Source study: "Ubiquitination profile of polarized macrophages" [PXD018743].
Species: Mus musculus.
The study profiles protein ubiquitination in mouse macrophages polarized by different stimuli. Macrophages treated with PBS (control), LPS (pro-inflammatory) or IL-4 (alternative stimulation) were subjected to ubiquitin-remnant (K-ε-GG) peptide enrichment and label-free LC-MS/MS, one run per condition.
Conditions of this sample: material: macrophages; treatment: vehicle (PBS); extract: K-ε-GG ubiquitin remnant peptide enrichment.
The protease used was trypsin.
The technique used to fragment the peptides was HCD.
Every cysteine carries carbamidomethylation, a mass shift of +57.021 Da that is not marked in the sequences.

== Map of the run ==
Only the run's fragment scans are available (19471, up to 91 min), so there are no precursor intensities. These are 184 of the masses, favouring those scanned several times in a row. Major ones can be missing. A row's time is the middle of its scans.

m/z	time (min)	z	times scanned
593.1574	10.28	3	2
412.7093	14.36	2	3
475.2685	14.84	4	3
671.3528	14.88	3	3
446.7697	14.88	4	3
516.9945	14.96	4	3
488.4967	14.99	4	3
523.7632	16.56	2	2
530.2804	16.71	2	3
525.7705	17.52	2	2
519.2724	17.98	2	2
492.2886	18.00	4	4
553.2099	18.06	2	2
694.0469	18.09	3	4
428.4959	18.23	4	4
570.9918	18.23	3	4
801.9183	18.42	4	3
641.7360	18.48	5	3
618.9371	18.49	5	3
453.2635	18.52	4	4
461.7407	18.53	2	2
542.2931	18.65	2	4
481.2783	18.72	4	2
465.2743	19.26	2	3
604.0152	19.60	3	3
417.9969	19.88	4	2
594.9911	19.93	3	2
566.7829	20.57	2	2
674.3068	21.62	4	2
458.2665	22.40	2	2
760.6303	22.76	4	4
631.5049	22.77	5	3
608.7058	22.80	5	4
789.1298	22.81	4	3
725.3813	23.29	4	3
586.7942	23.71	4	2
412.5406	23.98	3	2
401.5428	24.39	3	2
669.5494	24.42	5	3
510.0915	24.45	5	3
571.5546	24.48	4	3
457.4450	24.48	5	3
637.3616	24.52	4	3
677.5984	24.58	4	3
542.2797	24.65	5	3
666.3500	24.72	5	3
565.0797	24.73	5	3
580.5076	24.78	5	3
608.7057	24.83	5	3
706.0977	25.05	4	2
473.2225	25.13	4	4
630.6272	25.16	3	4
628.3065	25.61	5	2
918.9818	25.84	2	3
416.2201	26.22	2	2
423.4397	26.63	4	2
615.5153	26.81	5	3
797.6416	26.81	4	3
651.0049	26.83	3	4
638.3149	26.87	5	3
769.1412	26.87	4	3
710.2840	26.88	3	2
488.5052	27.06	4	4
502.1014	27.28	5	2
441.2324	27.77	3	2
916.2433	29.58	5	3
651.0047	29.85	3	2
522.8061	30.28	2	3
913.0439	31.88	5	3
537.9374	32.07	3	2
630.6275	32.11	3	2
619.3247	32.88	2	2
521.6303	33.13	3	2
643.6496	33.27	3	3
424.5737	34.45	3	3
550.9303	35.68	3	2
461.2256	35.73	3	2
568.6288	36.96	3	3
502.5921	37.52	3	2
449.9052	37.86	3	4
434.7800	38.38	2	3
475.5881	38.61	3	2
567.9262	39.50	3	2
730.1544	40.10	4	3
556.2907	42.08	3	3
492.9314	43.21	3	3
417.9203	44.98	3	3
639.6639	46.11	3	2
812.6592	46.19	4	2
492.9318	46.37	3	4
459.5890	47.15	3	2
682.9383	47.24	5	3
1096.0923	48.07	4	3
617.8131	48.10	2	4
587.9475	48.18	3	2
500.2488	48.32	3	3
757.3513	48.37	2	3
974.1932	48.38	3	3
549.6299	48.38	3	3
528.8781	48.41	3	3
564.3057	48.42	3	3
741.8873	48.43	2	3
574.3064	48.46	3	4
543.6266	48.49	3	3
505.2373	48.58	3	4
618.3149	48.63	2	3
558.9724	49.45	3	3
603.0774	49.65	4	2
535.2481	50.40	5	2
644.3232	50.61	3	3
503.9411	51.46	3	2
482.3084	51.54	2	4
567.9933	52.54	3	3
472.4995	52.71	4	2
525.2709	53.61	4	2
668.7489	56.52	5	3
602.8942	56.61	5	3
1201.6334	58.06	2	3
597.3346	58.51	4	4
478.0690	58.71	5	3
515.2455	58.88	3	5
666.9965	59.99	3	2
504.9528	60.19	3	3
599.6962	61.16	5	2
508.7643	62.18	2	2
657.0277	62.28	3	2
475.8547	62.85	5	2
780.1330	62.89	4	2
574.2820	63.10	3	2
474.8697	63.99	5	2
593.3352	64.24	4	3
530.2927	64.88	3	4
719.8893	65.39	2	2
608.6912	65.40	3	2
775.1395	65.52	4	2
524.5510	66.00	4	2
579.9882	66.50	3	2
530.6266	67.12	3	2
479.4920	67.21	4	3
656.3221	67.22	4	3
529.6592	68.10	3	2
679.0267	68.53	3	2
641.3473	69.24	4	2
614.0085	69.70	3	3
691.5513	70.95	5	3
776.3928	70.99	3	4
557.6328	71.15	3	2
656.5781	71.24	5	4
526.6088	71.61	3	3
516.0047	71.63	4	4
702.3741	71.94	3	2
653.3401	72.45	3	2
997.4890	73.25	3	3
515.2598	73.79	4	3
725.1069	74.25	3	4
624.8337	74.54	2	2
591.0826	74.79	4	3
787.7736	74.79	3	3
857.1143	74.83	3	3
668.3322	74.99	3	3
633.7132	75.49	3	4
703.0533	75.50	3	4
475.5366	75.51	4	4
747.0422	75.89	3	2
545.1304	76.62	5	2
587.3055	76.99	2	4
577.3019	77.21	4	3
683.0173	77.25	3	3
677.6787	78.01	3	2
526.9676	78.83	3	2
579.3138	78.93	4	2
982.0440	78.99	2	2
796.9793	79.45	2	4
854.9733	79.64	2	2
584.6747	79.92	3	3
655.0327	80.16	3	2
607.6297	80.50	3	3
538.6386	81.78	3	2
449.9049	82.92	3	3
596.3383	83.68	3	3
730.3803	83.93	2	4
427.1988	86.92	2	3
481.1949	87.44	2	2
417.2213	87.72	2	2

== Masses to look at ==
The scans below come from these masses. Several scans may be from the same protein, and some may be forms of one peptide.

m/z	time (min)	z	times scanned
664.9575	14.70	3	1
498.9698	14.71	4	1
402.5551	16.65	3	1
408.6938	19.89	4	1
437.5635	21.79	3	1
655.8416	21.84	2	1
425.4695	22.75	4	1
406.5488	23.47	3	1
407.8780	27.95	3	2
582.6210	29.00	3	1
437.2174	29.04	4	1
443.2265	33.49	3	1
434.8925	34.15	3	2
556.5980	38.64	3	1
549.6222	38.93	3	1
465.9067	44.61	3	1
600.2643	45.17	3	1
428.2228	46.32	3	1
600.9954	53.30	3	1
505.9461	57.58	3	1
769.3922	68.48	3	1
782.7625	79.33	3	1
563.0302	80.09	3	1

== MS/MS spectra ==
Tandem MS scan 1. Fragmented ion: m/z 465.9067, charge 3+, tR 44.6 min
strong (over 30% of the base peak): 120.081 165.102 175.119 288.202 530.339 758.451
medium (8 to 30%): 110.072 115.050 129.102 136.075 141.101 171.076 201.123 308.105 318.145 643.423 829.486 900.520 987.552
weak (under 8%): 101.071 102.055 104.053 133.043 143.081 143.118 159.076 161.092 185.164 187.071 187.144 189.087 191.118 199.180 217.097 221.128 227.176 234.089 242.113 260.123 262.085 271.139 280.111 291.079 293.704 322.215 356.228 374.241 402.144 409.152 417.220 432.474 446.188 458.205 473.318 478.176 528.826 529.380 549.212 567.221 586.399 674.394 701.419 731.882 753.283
Ion assignments:
- 175.119: y1
- 288.202: y2
- 530.339: y3
- 643.423: y4
- 322.215: y4++
- 758.451: y5
- 829.486: y6
- 900.520: y7
- 987.552: y8
- 308.105: b2
- 409.152: b3
- 567.221: b5
- 753.283: b7
- 478.176: b4-H2O
- 549.212: b5-H2O
- 280.111: a2
- 143.081: internal AA
- 159.076: internal SA
- 161.092: internal TS-CO
- 171.076: internal TS-H2O
- 187.071: internal AD
- 189.087: internal TS
- 234.089: internal CT-CO
- 242.113: internal TSA-H2O
- 260.123: internal TSA
- 262.085: internal CT
- 356.228: internal LK[+114.0429]
- 120.081: imm F
- 133.043: imm C(cam)
Peptide call: FCTSAADLK[+114.0429]IR
Estimated confidence: 99%
Lower-ranked matches: none close
Protein: Nucleoporin Nup37 (Nup37, Q9CWU9)

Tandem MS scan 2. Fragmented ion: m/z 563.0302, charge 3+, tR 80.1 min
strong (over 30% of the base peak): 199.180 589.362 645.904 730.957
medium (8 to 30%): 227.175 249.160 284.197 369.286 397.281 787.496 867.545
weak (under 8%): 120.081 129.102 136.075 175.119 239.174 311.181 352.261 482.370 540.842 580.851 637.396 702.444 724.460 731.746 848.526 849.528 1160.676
Ion assignments:
- 175.119: y1
- 867.545: y9
- 589.362: y12++
- 645.904: y13++
- 702.444: y14++
- 730.957: y15++
- 787.496: y16++
- 227.175: b2
- 284.197: b3
- 397.281: b4
- 580.851: y12-NH3++
- 637.396: y13-NH3++
- 199.180: a2
- 369.286: a4
- 311.181: internal PGR
Peptide call: LLGLLPGRPGLAALLGR
Estimated confidence: 99%
Lower-ranked matches: none close
Protein: CDP-diacylglycerol--glycerol-3-phosphate 3-phosphatidyltransferase, mitochondrial (Pgs1, Q8BHF7)

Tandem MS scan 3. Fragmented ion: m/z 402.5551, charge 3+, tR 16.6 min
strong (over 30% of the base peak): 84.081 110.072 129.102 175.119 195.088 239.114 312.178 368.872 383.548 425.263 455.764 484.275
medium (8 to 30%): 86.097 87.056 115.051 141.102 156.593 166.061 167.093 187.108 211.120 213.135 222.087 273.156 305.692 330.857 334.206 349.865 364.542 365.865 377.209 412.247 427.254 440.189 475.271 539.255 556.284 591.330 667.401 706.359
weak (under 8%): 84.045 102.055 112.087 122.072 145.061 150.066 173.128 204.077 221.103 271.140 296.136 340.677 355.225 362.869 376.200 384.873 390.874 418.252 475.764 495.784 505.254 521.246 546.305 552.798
Ion assignments:
- 175.119: y1
- 312.178: y2
- 156.593: y2++
- 425.263: y3
- 213.135: y3++
- 667.401: y4
- 334.206: y4++
- 412.247: y6++
- 455.764: y7++
- 484.275: y8++
- 368.872: y9+++
- 239.114: b2
- 296.136: b3
- 440.189: b5
- 539.255: b6
- 475.271: y8-H2O++
- 475.764: y8-NH3++
- 221.103: b2-H2O
- 521.246: b6-H2O
- 211.120: a2
- 145.061: internal GS
- 167.093: internal HG-CO
- 195.088: internal HG
- 86.097: imm L/I
- 110.072: imm H
- 112.087: imm R-NH3
Peptide call: THGSGVK[+114.0429]LHR
Estimated confidence: 99%
Lower-ranked matches: none close
Protein: FERRY endosomal RAB5 effector complex subunit 3 (Ferry3, Q91YN0)

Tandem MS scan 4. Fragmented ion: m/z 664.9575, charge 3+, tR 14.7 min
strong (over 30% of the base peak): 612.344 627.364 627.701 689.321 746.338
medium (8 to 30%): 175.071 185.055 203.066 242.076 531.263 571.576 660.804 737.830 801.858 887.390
Ion assignments:
- 531.263: y8++
- 660.804: y11++
- 689.321: y12++
- 746.338: y13++
- 203.066: b2
- 737.830: y13-NH3++
- 801.858: y14-NH3++
- 887.390: y16-NH3++
- 185.055: b2-H2O
- 242.076: b3-H2O
- 175.071: a2
Peptide call: DSGNQNGGSDDK[+114.0429]SKNAER
Estimated confidence: 60%
Lower-ranked matches: DSGNQNGGSDDKSK[+114.0429]NAER (30%)
Protein: FERRY endosomal RAB5 effector complex subunit 3 (Ferry3, Q91YN0)

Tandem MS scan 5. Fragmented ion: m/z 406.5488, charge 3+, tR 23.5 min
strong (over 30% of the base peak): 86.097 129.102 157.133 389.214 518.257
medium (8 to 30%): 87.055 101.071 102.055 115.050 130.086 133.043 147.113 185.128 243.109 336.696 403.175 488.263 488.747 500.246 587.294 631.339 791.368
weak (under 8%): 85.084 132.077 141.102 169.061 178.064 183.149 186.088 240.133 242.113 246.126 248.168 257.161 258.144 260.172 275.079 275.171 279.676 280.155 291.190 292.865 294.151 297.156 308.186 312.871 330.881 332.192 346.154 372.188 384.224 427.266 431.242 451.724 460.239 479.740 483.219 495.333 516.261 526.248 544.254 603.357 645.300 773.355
Ion assignments:
- 147.113: y1
- 275.171: y2
- 332.192: y3
- 389.214: y4
- 518.257: y5
- 631.339: y6
- 791.368: y7
- 185.128: b2
- 427.266: b3
- 587.294: b4
- 294.151: b4++
- 129.102: y1-H2O
- 130.086: y1-NH3
- 257.161: y2-H2O
- 258.144: y2-NH3
- 372.188: y4-NH3
- 500.246: y5-H2O
- 773.355: y7-H2O
- 157.133: a2
- 87.055: internal GG-CO
- 115.050: internal GG
- 186.088: internal GQ
- 243.109: internal GGQ
- 403.175: internal K[+114.0429]C
- 516.261: internal IK[+114.0429]C
- 645.300: internal K[+114.0429]CIE
- 86.097: imm L/I
- 101.071: imm Q
- 102.055: imm E
- 133.043: imm C(cam)
Peptide call: AIK[+114.0429]CIEGGQK
Estimated confidence: 99%
Lower-ranked matches: none close
Protein: Pleckstrin (Plek, Q9JHK5)

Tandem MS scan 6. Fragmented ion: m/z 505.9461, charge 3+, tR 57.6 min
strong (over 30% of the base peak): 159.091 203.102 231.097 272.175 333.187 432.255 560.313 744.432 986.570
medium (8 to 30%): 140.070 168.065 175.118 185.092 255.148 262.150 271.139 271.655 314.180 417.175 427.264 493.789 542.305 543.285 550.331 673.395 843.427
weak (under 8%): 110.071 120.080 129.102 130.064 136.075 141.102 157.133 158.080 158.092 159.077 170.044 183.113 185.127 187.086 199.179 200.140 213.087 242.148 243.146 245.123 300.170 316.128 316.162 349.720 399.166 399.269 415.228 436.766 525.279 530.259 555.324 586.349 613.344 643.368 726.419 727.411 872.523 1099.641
Ion assignments:
- 175.118: y1
- 262.150: y2
- 333.187: y3
- 432.255: y4
- 560.313: y5
- 673.395: y6
- 744.432: y7
- 986.570: y8
- 493.789: y8++
- 550.331: y9++
- 643.368: y10++
- 231.097: b2
- 417.175: b3
- 530.259: b4
- 843.427: b6
- 158.092: y1-NH3
- 245.123: y2-NH3
- 316.162: y3-NH3
- 415.228: y4-NH3
- 542.305: y5-H2O
- 543.285: y5-NH3
- 271.655: y5-H2O++
- 726.419: y7-H2O
- 727.411: y7-NH3
- 213.087: b2-H2O
- 399.166: b3-H2O
- 203.102: a2
- 157.133: internal AI-CO
- 159.077: internal AS
- 185.127: internal AI
- 242.148: internal IQ
- 272.175: internal WI-CO
- 300.170: internal WI
- 314.180: internal K[+114.0429]A
- 316.128: internal EW
- 427.264: internal IK[+114.0429]A
- 555.324: internal K[+114.0429]AIQ
- 613.344: internal WIK[+114.0429]A
- 159.091: imm W
Peptide call: TEWIK[+114.0429]AIQVASR
Estimated confidence: 99%
Lower-ranked matches: none close
Protein: Pleckstrin (Plek, Q9JHK5)

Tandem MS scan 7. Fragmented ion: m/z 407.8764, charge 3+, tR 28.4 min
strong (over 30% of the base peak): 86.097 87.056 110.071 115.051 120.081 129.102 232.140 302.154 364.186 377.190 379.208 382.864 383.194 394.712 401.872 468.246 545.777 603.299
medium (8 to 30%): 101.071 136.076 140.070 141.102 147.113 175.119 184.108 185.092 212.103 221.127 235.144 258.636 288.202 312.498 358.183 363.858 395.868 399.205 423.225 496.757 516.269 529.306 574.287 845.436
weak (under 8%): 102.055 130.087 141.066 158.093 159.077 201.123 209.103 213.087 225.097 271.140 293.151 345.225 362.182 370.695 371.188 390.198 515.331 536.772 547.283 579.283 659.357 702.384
Ion assignments:
- 175.119: y1
- 232.140: y2
- 379.208: y3
- 516.269: y4
- 258.636: y4++
- 603.299: y5
- 302.154: y5++
- 845.436: y6
- 423.225: y6++
- 496.757: y7++
- 547.283: y8++
- 158.093: y1-NH3
- 362.182: y3-NH3
- 293.151: y5-H2O++
- 212.103: b2-H2O
- 213.087: b2-NH3
- 101.071: a1
- 401.872: parent-H2O+++
- 225.097: internal SH
- 110.071: imm H
- 120.081: imm F
Peptide call: QTFK[+114.0429]SHFGR
Estimated confidence: 99%
Lower-ranked matches: none close
Protein: Annexin A6 (Anxa6, P14824)

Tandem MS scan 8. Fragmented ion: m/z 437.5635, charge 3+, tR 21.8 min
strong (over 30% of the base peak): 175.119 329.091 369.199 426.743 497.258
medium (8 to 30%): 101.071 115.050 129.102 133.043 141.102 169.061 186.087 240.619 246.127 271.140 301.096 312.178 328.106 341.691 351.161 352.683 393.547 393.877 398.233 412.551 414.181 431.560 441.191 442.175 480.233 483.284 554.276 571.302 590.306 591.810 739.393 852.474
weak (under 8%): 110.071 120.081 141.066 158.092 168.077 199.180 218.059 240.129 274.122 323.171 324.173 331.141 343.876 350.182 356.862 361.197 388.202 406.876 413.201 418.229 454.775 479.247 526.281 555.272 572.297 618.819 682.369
Ion assignments:
- 175.119: y1
- 312.178: y2
- 369.199: y3
- 497.258: y4
- 739.393: y5
- 852.474: y6
- 426.743: y6++
- 483.284: y7++
- 591.810: y9++
- 186.087: b2
- 479.247: y4-H2O
- 480.233: y4-NH3
- 240.619: y4-NH3++
- 418.229: y6-NH3++
- 168.077: b2-H2O
- 169.061: b2-NH3
- 328.106: b3-H2O
- 329.091: b3-NH3
- 441.191: b4-H2O
- 442.175: b4-NH3
- 554.276: b5-H2O
- 101.071: a1
- 158.092: a2
- 431.560: parent-H2O+++
- 218.059: internal GC
- 246.127: internal CL-CO
- 274.122: internal CL
- 331.141: internal GCL
- 110.071: imm H
- 133.043: imm C(cam)
Peptide call: QGCLLK[+114.0429]QGHR
Estimated confidence: 99%
Lower-ranked matches: none close
Protein: Pleckstrin (Plek, Q9JHK5)

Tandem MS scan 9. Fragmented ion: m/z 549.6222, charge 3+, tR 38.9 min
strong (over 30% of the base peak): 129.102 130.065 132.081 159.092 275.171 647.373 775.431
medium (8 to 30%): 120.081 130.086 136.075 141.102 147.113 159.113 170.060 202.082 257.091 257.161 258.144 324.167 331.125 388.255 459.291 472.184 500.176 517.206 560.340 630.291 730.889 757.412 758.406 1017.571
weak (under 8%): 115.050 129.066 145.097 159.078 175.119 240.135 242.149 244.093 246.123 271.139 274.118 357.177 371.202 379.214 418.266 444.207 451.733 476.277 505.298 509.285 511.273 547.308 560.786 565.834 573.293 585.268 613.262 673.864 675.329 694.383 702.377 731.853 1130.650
Ion assignments:
- 147.113: y1
- 275.171: y2
- 388.255: y3
- 459.291: y4
- 560.340: y5
- 647.373: y6
- 775.431: y7
- 1017.571: y8
- 509.285: y8++
- 1130.650: y9
- 565.834: y9++
- 730.889: y12++
- 274.118: b2
- 517.206: b4
- 630.291: b5
- 129.102: y1-H2O
- 130.086: y1-NH3
- 257.161: y2-H2O
- 258.144: y2-NH3
- 757.412: y7-H2O
- 758.406: y7-NH3
- 379.214: y7-H2O++
- 500.176: b4-NH3
- 613.262: b5-NH3
- 246.123: a2
- 202.082: internal SN
- 242.149: internal IQ
- 244.093: internal NE
- 331.125: internal SNE
- 357.177: internal NEL
- 371.202: internal K[+114.0429]Q
- 444.207: internal SNEL
- 159.092: imm W
Peptide call: WSNELK[+114.0429]QSTAIQK
Estimated confidence: 99%
Lower-ranked matches: none close
Protein: FERRY endosomal RAB5 effector complex subunit 3 (Ferry3, Q91YN0)

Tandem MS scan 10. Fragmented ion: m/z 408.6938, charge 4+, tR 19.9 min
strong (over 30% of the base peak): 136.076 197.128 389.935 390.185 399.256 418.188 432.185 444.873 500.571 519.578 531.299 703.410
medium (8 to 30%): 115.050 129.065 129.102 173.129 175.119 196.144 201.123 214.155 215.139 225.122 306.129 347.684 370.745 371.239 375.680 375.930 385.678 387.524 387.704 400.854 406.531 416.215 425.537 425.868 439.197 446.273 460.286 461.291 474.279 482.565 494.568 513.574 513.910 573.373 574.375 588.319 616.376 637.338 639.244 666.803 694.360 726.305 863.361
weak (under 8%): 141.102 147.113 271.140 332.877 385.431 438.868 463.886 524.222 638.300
Ion assignments: nothing assigned
Peptide call: not identified

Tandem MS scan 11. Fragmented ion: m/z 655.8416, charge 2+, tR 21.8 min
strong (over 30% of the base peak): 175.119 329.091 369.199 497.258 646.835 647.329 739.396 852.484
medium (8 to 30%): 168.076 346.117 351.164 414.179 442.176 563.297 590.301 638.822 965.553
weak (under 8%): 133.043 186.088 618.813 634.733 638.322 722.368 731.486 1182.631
Same neutral mass as scan 8, in a different charge state and at about the same time. Shared peaks include scan 8's b2, y1, y3, y4, y5 and y6.
Ion assignments:
- 175.119: y1
- 369.199: y3
- 497.258: y4
- 739.396: y5
- 852.484: y6
- 965.553: y7
- 563.297: y8++
- 1182.631: y9
- 186.088: b2
- 346.117: b3
- 722.368: y5-NH3
- 168.076: b2-H2O
- 329.091: b3-NH3
- 442.176: b4-NH3
- 646.835: parent-H2O++
- 647.329: parent-NH3++
- 133.043: imm C(cam)
Peptide call: QGCLLK[+114.0429]QGHR
Estimated confidence: 99%
Lower-ranked matches: none close
Protein: Pleckstrin (Plek, Q9JHK5)

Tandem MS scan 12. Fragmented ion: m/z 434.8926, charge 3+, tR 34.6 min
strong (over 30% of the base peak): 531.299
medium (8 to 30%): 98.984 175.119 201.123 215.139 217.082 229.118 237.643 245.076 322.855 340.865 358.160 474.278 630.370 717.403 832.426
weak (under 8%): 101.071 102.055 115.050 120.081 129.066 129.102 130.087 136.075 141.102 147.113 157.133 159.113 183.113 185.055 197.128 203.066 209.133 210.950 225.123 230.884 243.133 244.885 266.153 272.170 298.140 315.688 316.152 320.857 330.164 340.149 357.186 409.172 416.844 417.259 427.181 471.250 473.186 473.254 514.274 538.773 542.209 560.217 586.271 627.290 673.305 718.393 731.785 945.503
Ion assignments:
- 175.119: y1
- 417.259: y2
- 209.133: y2++
- 474.278: y3
- 237.643: y3++
- 531.299: y4
- 266.153: y4++
- 630.370: y5
- 315.688: y5++
- 717.403: y6
- 832.426: y7
- 945.503: y8
- 473.254: y8++
- 229.118: b2
- 358.160: b3
- 471.250: b4
- 586.271: b5
- 673.305: b6
- 514.274: y4-NH3
- 340.149: b3-H2O
- 201.123: a2
- 330.164: a3
- 115.050: internal GG
- 185.055: internal DS-H2O
- 203.066: internal DS
- 215.139: internal EL-CO
- 217.082: internal DE-CO
- 225.123: internal EL-H2O
- 243.133: internal EL
- 245.076: internal DE
- 298.140: internal LDS-H2O
- 316.152: internal LDS
- 357.186: internal GGK[+114.0429]
- 473.186: internal DELD
- 102.055: imm E
Peptide call: IDELDSVGGK[+114.0429]R
Estimated confidence: 99%
Lower-ranked matches: none close
Protein: ATP-dependent zinc metalloprotease YME1L1 (Yme1l1, O88967)

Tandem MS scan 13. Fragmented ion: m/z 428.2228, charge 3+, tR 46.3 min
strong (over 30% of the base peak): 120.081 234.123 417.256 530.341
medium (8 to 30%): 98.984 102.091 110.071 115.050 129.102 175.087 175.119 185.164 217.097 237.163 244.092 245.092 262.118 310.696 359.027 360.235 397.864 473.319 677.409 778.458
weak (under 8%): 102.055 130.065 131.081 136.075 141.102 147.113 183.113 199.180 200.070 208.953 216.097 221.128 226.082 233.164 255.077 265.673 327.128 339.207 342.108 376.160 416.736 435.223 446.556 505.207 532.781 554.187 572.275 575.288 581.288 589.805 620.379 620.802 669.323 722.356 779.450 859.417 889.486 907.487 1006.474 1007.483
Ion assignments:
- 175.119: y1
- 417.256: y2
- 530.341: y3
- 265.673: y3++
- 677.409: y4
- 339.207: y4++
- 778.458: y5
- 262.118: b2
- 376.160: b3
- 505.207: b4
- 889.486: y6-H2O
- 245.092: b2-NH3
- 234.123: a2
- 216.097: internal NE-CO
- 226.082: internal NE-H2O
- 244.092: internal NE
- 102.055: imm E
- 120.081: imm F
Peptide call: NFNETFLK[+114.0429]R
Estimated confidence: 99%
Lower-ranked matches: none close
Protein: N-alpha-acetyltransferase 15, NatA auxiliary subunit (Naa15, Q80UM3)

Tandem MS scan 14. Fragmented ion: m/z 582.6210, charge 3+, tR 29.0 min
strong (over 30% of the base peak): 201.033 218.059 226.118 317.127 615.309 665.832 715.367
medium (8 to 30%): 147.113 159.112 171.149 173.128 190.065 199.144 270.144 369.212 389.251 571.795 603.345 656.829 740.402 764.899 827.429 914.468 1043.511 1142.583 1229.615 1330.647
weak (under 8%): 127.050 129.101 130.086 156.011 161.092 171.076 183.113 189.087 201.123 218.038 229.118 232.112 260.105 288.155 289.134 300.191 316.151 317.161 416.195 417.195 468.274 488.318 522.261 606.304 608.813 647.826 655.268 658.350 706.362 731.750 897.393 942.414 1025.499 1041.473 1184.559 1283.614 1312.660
Ion assignments:
- 147.113: y1
- 389.251: y2
- 488.318: y3
- 603.345: y4
- 740.402: y5
- 827.429: y6
- 914.468: y7
- 1043.511: y8
- 522.261: y8++
- 1142.583: y9
- 571.795: y9++
- 1229.615: y10
- 615.309: y10++
- 1330.647: y11
- 665.832: y11++
- 715.367: y12++
- 764.899: y13++
- 218.059: b2
- 317.127: b3
- 416.195: b4
- 129.101: y1-H2O
- 130.086: y1-NH3
- 1025.499: y8-H2O
- 606.304: y10-H2O++
- 656.829: y11-H2O++
- 706.362: y12-H2O++
- 190.065: a2
- 289.134: a3
- 161.092: internal TS-CO
- 171.076: internal TS-H2O
- 171.149: internal VV-CO
- 173.128: internal VT-CO
- 183.113: internal VT-H2O
- 189.087: internal TS
- 199.144: internal VV
- 201.123: internal VT
- 229.118: internal VE
- 232.112: internal CV-CO
- 260.105: internal CV
- 270.144: internal VTS-H2O
- 288.155: internal VTS
- 300.191: internal VVT
- 316.151: internal SVE
- 417.195: internal TSVE
Peptide call: GCVVTSVESSHDVK[+114.0429]K
Estimated confidence: 99%
Lower-ranked matches: none close
Protein: Pleckstrin (Plek, Q9JHK5)

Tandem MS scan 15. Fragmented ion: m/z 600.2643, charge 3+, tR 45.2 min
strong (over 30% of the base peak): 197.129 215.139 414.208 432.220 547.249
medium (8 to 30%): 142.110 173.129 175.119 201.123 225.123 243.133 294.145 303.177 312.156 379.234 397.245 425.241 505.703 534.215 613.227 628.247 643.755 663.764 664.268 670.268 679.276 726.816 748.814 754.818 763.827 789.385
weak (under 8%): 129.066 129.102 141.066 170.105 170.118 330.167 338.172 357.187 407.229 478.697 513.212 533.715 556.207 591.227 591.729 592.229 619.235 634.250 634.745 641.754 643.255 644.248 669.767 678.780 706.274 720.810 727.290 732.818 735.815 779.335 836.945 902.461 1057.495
Ion assignments: nothing assigned
Peptide call: none found

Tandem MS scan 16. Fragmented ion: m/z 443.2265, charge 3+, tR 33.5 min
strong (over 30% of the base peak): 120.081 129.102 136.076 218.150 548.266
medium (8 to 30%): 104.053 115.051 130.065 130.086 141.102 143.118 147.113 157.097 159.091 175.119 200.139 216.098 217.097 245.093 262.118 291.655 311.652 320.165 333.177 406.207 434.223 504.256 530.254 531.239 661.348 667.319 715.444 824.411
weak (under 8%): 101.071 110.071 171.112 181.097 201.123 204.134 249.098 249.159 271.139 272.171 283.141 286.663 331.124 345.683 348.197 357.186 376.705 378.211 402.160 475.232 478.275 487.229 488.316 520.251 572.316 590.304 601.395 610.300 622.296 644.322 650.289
Ion assignments:
- 147.113: y1
- 218.150: y2
- 333.177: y3
- 434.223: y4
- 548.266: y5
- 661.348: y6
- 824.411: y7
- 262.118: b2
- 504.256: b3
- 667.319: b4
- 129.102: y1-H2O
- 130.086: y1-NH3
- 200.139: y2-H2O
- 201.123: y2-NH3
- 530.254: y5-H2O
- 531.239: y5-NH3
- 644.322: y6-NH3
- 245.093: b2-NH3
- 487.229: b3-NH3
- 650.289: b4-NH3
- 216.098: internal NT
- 331.124: internal NTD
- 357.186: internal NK[+114.0429]
- 378.211: internal K[+114.0429]Y-CO
- 402.160: internal NTDA
- 406.207: internal K[+114.0429]Y
- 520.251: internal NK[+114.0429]Y
- 120.081: imm F
- 136.076: imm Y
Peptide call: FNK[+114.0429]YINTDAK
Estimated confidence: 99%
Lower-ranked matches: none close
Protein: Short transient receptor potential channel 4-associated protein (Trpc4ap, Q9JLV2)

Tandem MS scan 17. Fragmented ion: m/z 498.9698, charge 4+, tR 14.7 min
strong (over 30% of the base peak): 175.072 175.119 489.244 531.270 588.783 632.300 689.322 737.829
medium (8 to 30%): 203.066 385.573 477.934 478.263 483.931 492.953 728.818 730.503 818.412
Ion assignments:
- 175.119: y1
- 489.244: y4
- 818.412: y6
- 531.270: y8++
- 588.783: y9++
- 632.300: y10++
- 689.322: y12++
- 203.066: b2
- 737.829: y13-NH3++
- 175.072: a2
Peptide call: DSGNQNGGSDDKSK[+114.0429]NAER
Estimated confidence: 75%
Lower-ranked matches: DSGNQNGGSDDK[+114.0429]SKNAER (10%)
Protein: FERRY endosomal RAB5 effector complex subunit 3 (Ferry3, Q91YN0)

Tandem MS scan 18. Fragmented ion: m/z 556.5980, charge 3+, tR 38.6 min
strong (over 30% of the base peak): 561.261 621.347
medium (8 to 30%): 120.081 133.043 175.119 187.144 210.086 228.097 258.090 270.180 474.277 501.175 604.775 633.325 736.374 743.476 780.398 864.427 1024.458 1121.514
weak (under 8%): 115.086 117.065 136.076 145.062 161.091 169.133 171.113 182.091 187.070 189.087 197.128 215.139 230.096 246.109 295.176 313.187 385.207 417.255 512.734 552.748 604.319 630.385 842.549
Ion assignments:
- 175.119: y1
- 417.255: y2
- 474.277: y3
- 621.347: y4
- 736.374: y5
- 864.427: y6
- 1024.458: y7
- 512.734: y7++
- 1121.514: y8
- 561.261: y8++
- 604.775: y9++
- 145.062: b2
- 246.109: b3
- 604.319: y4-NH3
- 552.748: y8-NH3++
- 228.097: b3-H2O
- 117.065: a2
- 161.091: internal ST-CO
- 187.144: internal TL-CO
- 189.087: internal ST
- 197.128: internal TL-H2O
- 215.139: internal TL
- 230.096: internal PC-CO
- 258.090: internal PC
- 501.175: internal PCQD
- 120.081: imm F
- 133.043: imm C(cam)
Peptide call: GSTLTSPCQDFGK[+114.0429]R
Estimated confidence: 99%
Lower-ranked matches: none close
Protein: Pleckstrin (Plek, Q9JHK5)

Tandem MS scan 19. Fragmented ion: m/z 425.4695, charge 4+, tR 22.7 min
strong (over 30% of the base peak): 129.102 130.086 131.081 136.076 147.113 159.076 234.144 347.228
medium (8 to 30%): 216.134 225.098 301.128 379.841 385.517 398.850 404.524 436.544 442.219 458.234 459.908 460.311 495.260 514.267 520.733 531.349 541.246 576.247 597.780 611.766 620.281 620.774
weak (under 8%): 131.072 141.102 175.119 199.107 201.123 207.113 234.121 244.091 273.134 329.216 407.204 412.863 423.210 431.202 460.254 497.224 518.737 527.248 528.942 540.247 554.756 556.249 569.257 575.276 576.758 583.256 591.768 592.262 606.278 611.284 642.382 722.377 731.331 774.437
Ion assignments:
- 147.113: y1
- 234.144: y2
- 347.228: y3
- 460.311: y4
- 531.349: y5
- 774.437: y7
- 459.908: y11+++
- 514.267: y12+++
- 159.076: b2
- 520.733: b8++
- 620.281: b10++
- 129.102: y1-H2O
- 130.086: y1-NH3
- 216.134: y2-H2O
- 329.216: y3-H2O
- 642.382: y6-NH3
- 576.247: b9-NH3++
- 611.766: b10-NH3++
- 131.081: a2
- 201.123: internal LS
- 225.098: internal HS
- 244.091: internal DQ
- 273.134: internal YH-CO
- 301.128: internal YH
- 136.076: imm Y
Peptide call: SAYHSHK[+114.0429]DQALLSK
Estimated confidence: 99%
Lower-ranked matches: none close
Protein: E3 ubiquitin-protein ligase UBR4 (Ubr4, A2AN08)

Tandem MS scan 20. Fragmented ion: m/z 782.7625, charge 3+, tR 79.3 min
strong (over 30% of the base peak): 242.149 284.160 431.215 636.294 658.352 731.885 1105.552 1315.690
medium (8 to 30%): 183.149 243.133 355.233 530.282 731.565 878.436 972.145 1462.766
Ion assignments:
- 636.294: y7
- 878.436: y8
- 1105.552: y10
- 1315.690: y12
- 658.352: y12++
- 1462.766: y13
- 731.885: y13++
- 431.215: b4
- 530.282: b5
- 284.160: b3-H2O
- 242.149: internal LQ
- 243.133: internal LE
- 355.233: internal LQL
Peptide call: STLEVLQLFPINIK[+114.0429]SSNGGSK
Estimated confidence: 90%
Lower-ranked matches: none close
Protein: E3 ubiquitin-protein ligase UBR4 (Ubr4, A2AN08)

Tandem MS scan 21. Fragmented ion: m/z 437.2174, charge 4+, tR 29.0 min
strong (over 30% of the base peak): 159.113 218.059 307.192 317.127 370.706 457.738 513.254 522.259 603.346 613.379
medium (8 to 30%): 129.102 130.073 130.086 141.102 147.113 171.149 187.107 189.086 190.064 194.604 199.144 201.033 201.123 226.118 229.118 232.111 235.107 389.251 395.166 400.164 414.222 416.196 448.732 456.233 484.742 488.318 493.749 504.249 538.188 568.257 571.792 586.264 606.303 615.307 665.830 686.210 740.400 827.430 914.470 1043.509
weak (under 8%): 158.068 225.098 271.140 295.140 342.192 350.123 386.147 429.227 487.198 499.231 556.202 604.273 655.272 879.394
Same neutral mass as scan 14, in a different charge state and at about the same time. Recurring here: that scan's y5, y6, y7, y8, y8++, y9++, y10++ and y11++.
Ion assignments:
- 147.113: y1
- 389.251: y2
- 488.318: y3
- 603.346: y4
- 740.400: y5
- 370.706: y5++
- 827.430: y6
- 414.222: y6++
- 914.470: y7
- 457.738: y7++
- 1043.509: y8
- 522.259: y8++
- 571.792: y9++
- 615.307: y10++
- 665.830: y11++
- 218.059: b2
- 317.127: b3
- 416.196: b4
- 604.273: b6
- 129.102: y1-H2O
- 130.086: y1-NH3
- 448.732: y7-H2O++
- 513.254: y8-H2O++
- 606.303: y10-H2O++
- 499.231: b5-H2O
- 586.264: b6-H2O
- 190.064: a2
- 159.113: internal SV-CO
- 171.149: internal VV-CO
- 187.107: internal SV
- 189.086: internal TS
- 199.144: internal VV
- 201.123: internal VT
- 225.098: internal SH
- 229.118: internal VE
Peptide call: GCVVTSVESSHDVK[+114.0429]K
Estimated confidence: 99%
Lower-ranked matches: none close
Protein: Pleckstrin (Plek, Q9JHK5)

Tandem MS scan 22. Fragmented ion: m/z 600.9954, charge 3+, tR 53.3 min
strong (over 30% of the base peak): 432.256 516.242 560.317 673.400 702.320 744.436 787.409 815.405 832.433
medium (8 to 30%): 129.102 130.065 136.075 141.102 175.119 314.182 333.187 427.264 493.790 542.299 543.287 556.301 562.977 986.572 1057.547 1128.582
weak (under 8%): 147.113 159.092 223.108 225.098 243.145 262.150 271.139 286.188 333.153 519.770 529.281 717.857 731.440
Compared with scan 6, the neutral mass is about 285.15 Da heavier. Recurring here: that scan's y2, y3, y4, y5, y6, y7, y8 and y8++. Moved by the same mass: that scan's b2 to 516.242 (b4 here), b3 to 702.320 (b5 here), b4 to 815.405 (b6 here), b6 to 1128.582 (b8 here).
Ion assignments:
- 175.119: y1
- 262.150: y2
- 333.187: y3
- 432.256: y4
- 560.317: y5
- 673.400: y6
- 744.436: y7
- 986.572: y8
- 493.790: y8++
- 516.242: b4
- 702.320: b5
- 815.405: b6
- 1057.547: b7
- 529.281: b7++
- 1128.582: b8
- 542.299: y5-H2O
- 543.287: y5-NH3
- 787.409: a6
- 286.188: internal K[+114.0429]A-CO
- 314.182: internal K[+114.0429]A
- 427.264: internal IK[+114.0429]A
- 159.092: imm W
Peptide call: ERTEWIK[+114.0429]AIQVASR
Estimated confidence: 99%
Lower-ranked matches: none close
Protein: Pleckstrin (Plek, Q9JHK5)

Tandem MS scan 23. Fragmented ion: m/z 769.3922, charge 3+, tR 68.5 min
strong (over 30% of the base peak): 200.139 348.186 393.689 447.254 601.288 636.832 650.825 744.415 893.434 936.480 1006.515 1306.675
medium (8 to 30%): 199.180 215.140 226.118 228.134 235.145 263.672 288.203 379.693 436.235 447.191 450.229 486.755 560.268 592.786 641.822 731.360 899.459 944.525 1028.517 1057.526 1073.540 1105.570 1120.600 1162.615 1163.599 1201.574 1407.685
Ion assignments:
- 348.186: y3
- 447.254: y4
- 893.434: y7
- 1006.515: y8
- 1105.570: y9
- 1162.615: y10
- 1306.675: y12
- 393.689: b6++
- 899.459: b7
- 450.229: b7++
- 1057.526: b9
- 1201.574: b11
- 601.288: b11++
- 650.825: b12++
- 592.786: b11-NH3++
- 641.822: b12-H2O++
- 215.140: internal LT
- 560.268: internal IDW[+31.9898]L
Peptide call: KVFNHCLTGSGVIDW[+31.9898]LVSNK
Estimated confidence: 85%
Lower-ranked matches: none close
Protein: Pleckstrin (Plek, Q9JHK5)

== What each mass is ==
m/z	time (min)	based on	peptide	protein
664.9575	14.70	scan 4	DSGNQNGGSDDK[+114.0429]SKNAER (site uncertain)	Ferry3
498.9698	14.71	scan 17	DSGNQNGGSDDKSK[+114.0429]NAER (site uncertain)	Ferry3
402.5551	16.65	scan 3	THGSGVK[+114.0429]LHR	Ferry3
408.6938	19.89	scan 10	not assigned	-
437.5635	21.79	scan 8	QGCLLK[+114.0429]QGHR	Plek
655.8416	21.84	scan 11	QGCLLK[+114.0429]QGHR	Plek
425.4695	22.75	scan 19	SAYHSHK[+114.0429]DQALLSK	Ubr4
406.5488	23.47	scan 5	AIK[+114.0429]CIEGGQK	Plek
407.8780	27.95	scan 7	QTFK[+114.0429]SHFGR	Anxa6
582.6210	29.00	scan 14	GCVVTSVESSHDVK[+114.0429]K	Plek
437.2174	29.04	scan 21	GCVVTSVESSHDVK[+114.0429]K	Plek
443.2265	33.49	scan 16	FNK[+114.0429]YINTDAK	Trpc4ap
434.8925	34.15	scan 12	IDELDSVGGK[+114.0429]R	Yme1l1
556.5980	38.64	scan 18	GSTLTSPCQDFGK[+114.0429]R	Plek
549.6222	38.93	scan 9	WSNELK[+114.0429]QSTAIQK	Ferry3
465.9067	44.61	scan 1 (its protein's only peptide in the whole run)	FCTSAADLK[+114.0429]IR	Nup37 (rests on one peptide)
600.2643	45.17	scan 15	not assigned	-
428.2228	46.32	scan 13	NFNETFLK[+114.0429]R	Naa15
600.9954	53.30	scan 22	ERTEWIK[+114.0429]AIQVASR	Plek
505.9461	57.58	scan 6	TEWIK[+114.0429]AIQVASR	Plek
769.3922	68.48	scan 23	KVFNHCLTGSGVIDW[+31.9898]LVSNK	Plek
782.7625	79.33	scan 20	STLEVLQLFPINIK[+114.0429]SSNGGSK	Ubr4
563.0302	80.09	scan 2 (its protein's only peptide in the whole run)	LLGLLPGRPGLAALLGR	Pgs1 (rests on one peptide)

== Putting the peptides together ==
- Scans 3, 4, 9 and 17: 3 peptides of FERRY endosomal RAB5 effector complex subunit 3 (Ferry3, Q91YN0). These scans cover residues 208-220, 304-313 and 388-405 of its 552 residues.
- Scans 5, 6, 8, 11, 14, 18, 21, 22 and 23: 7 peptides of Pleckstrin (Plek, Q9JHK5). These scans cover residues 52-65, 99-108, 150-169, 248-257, 294-308 and 334-347 of its 350 residues.
- Scans 19 and 20: 2 peptides of E3 ubiquitin-protein ligase UBR4 (Ubr4, A2AN08). These scans cover residues 2137-2157 and 2535-2548 of its 5180 residues.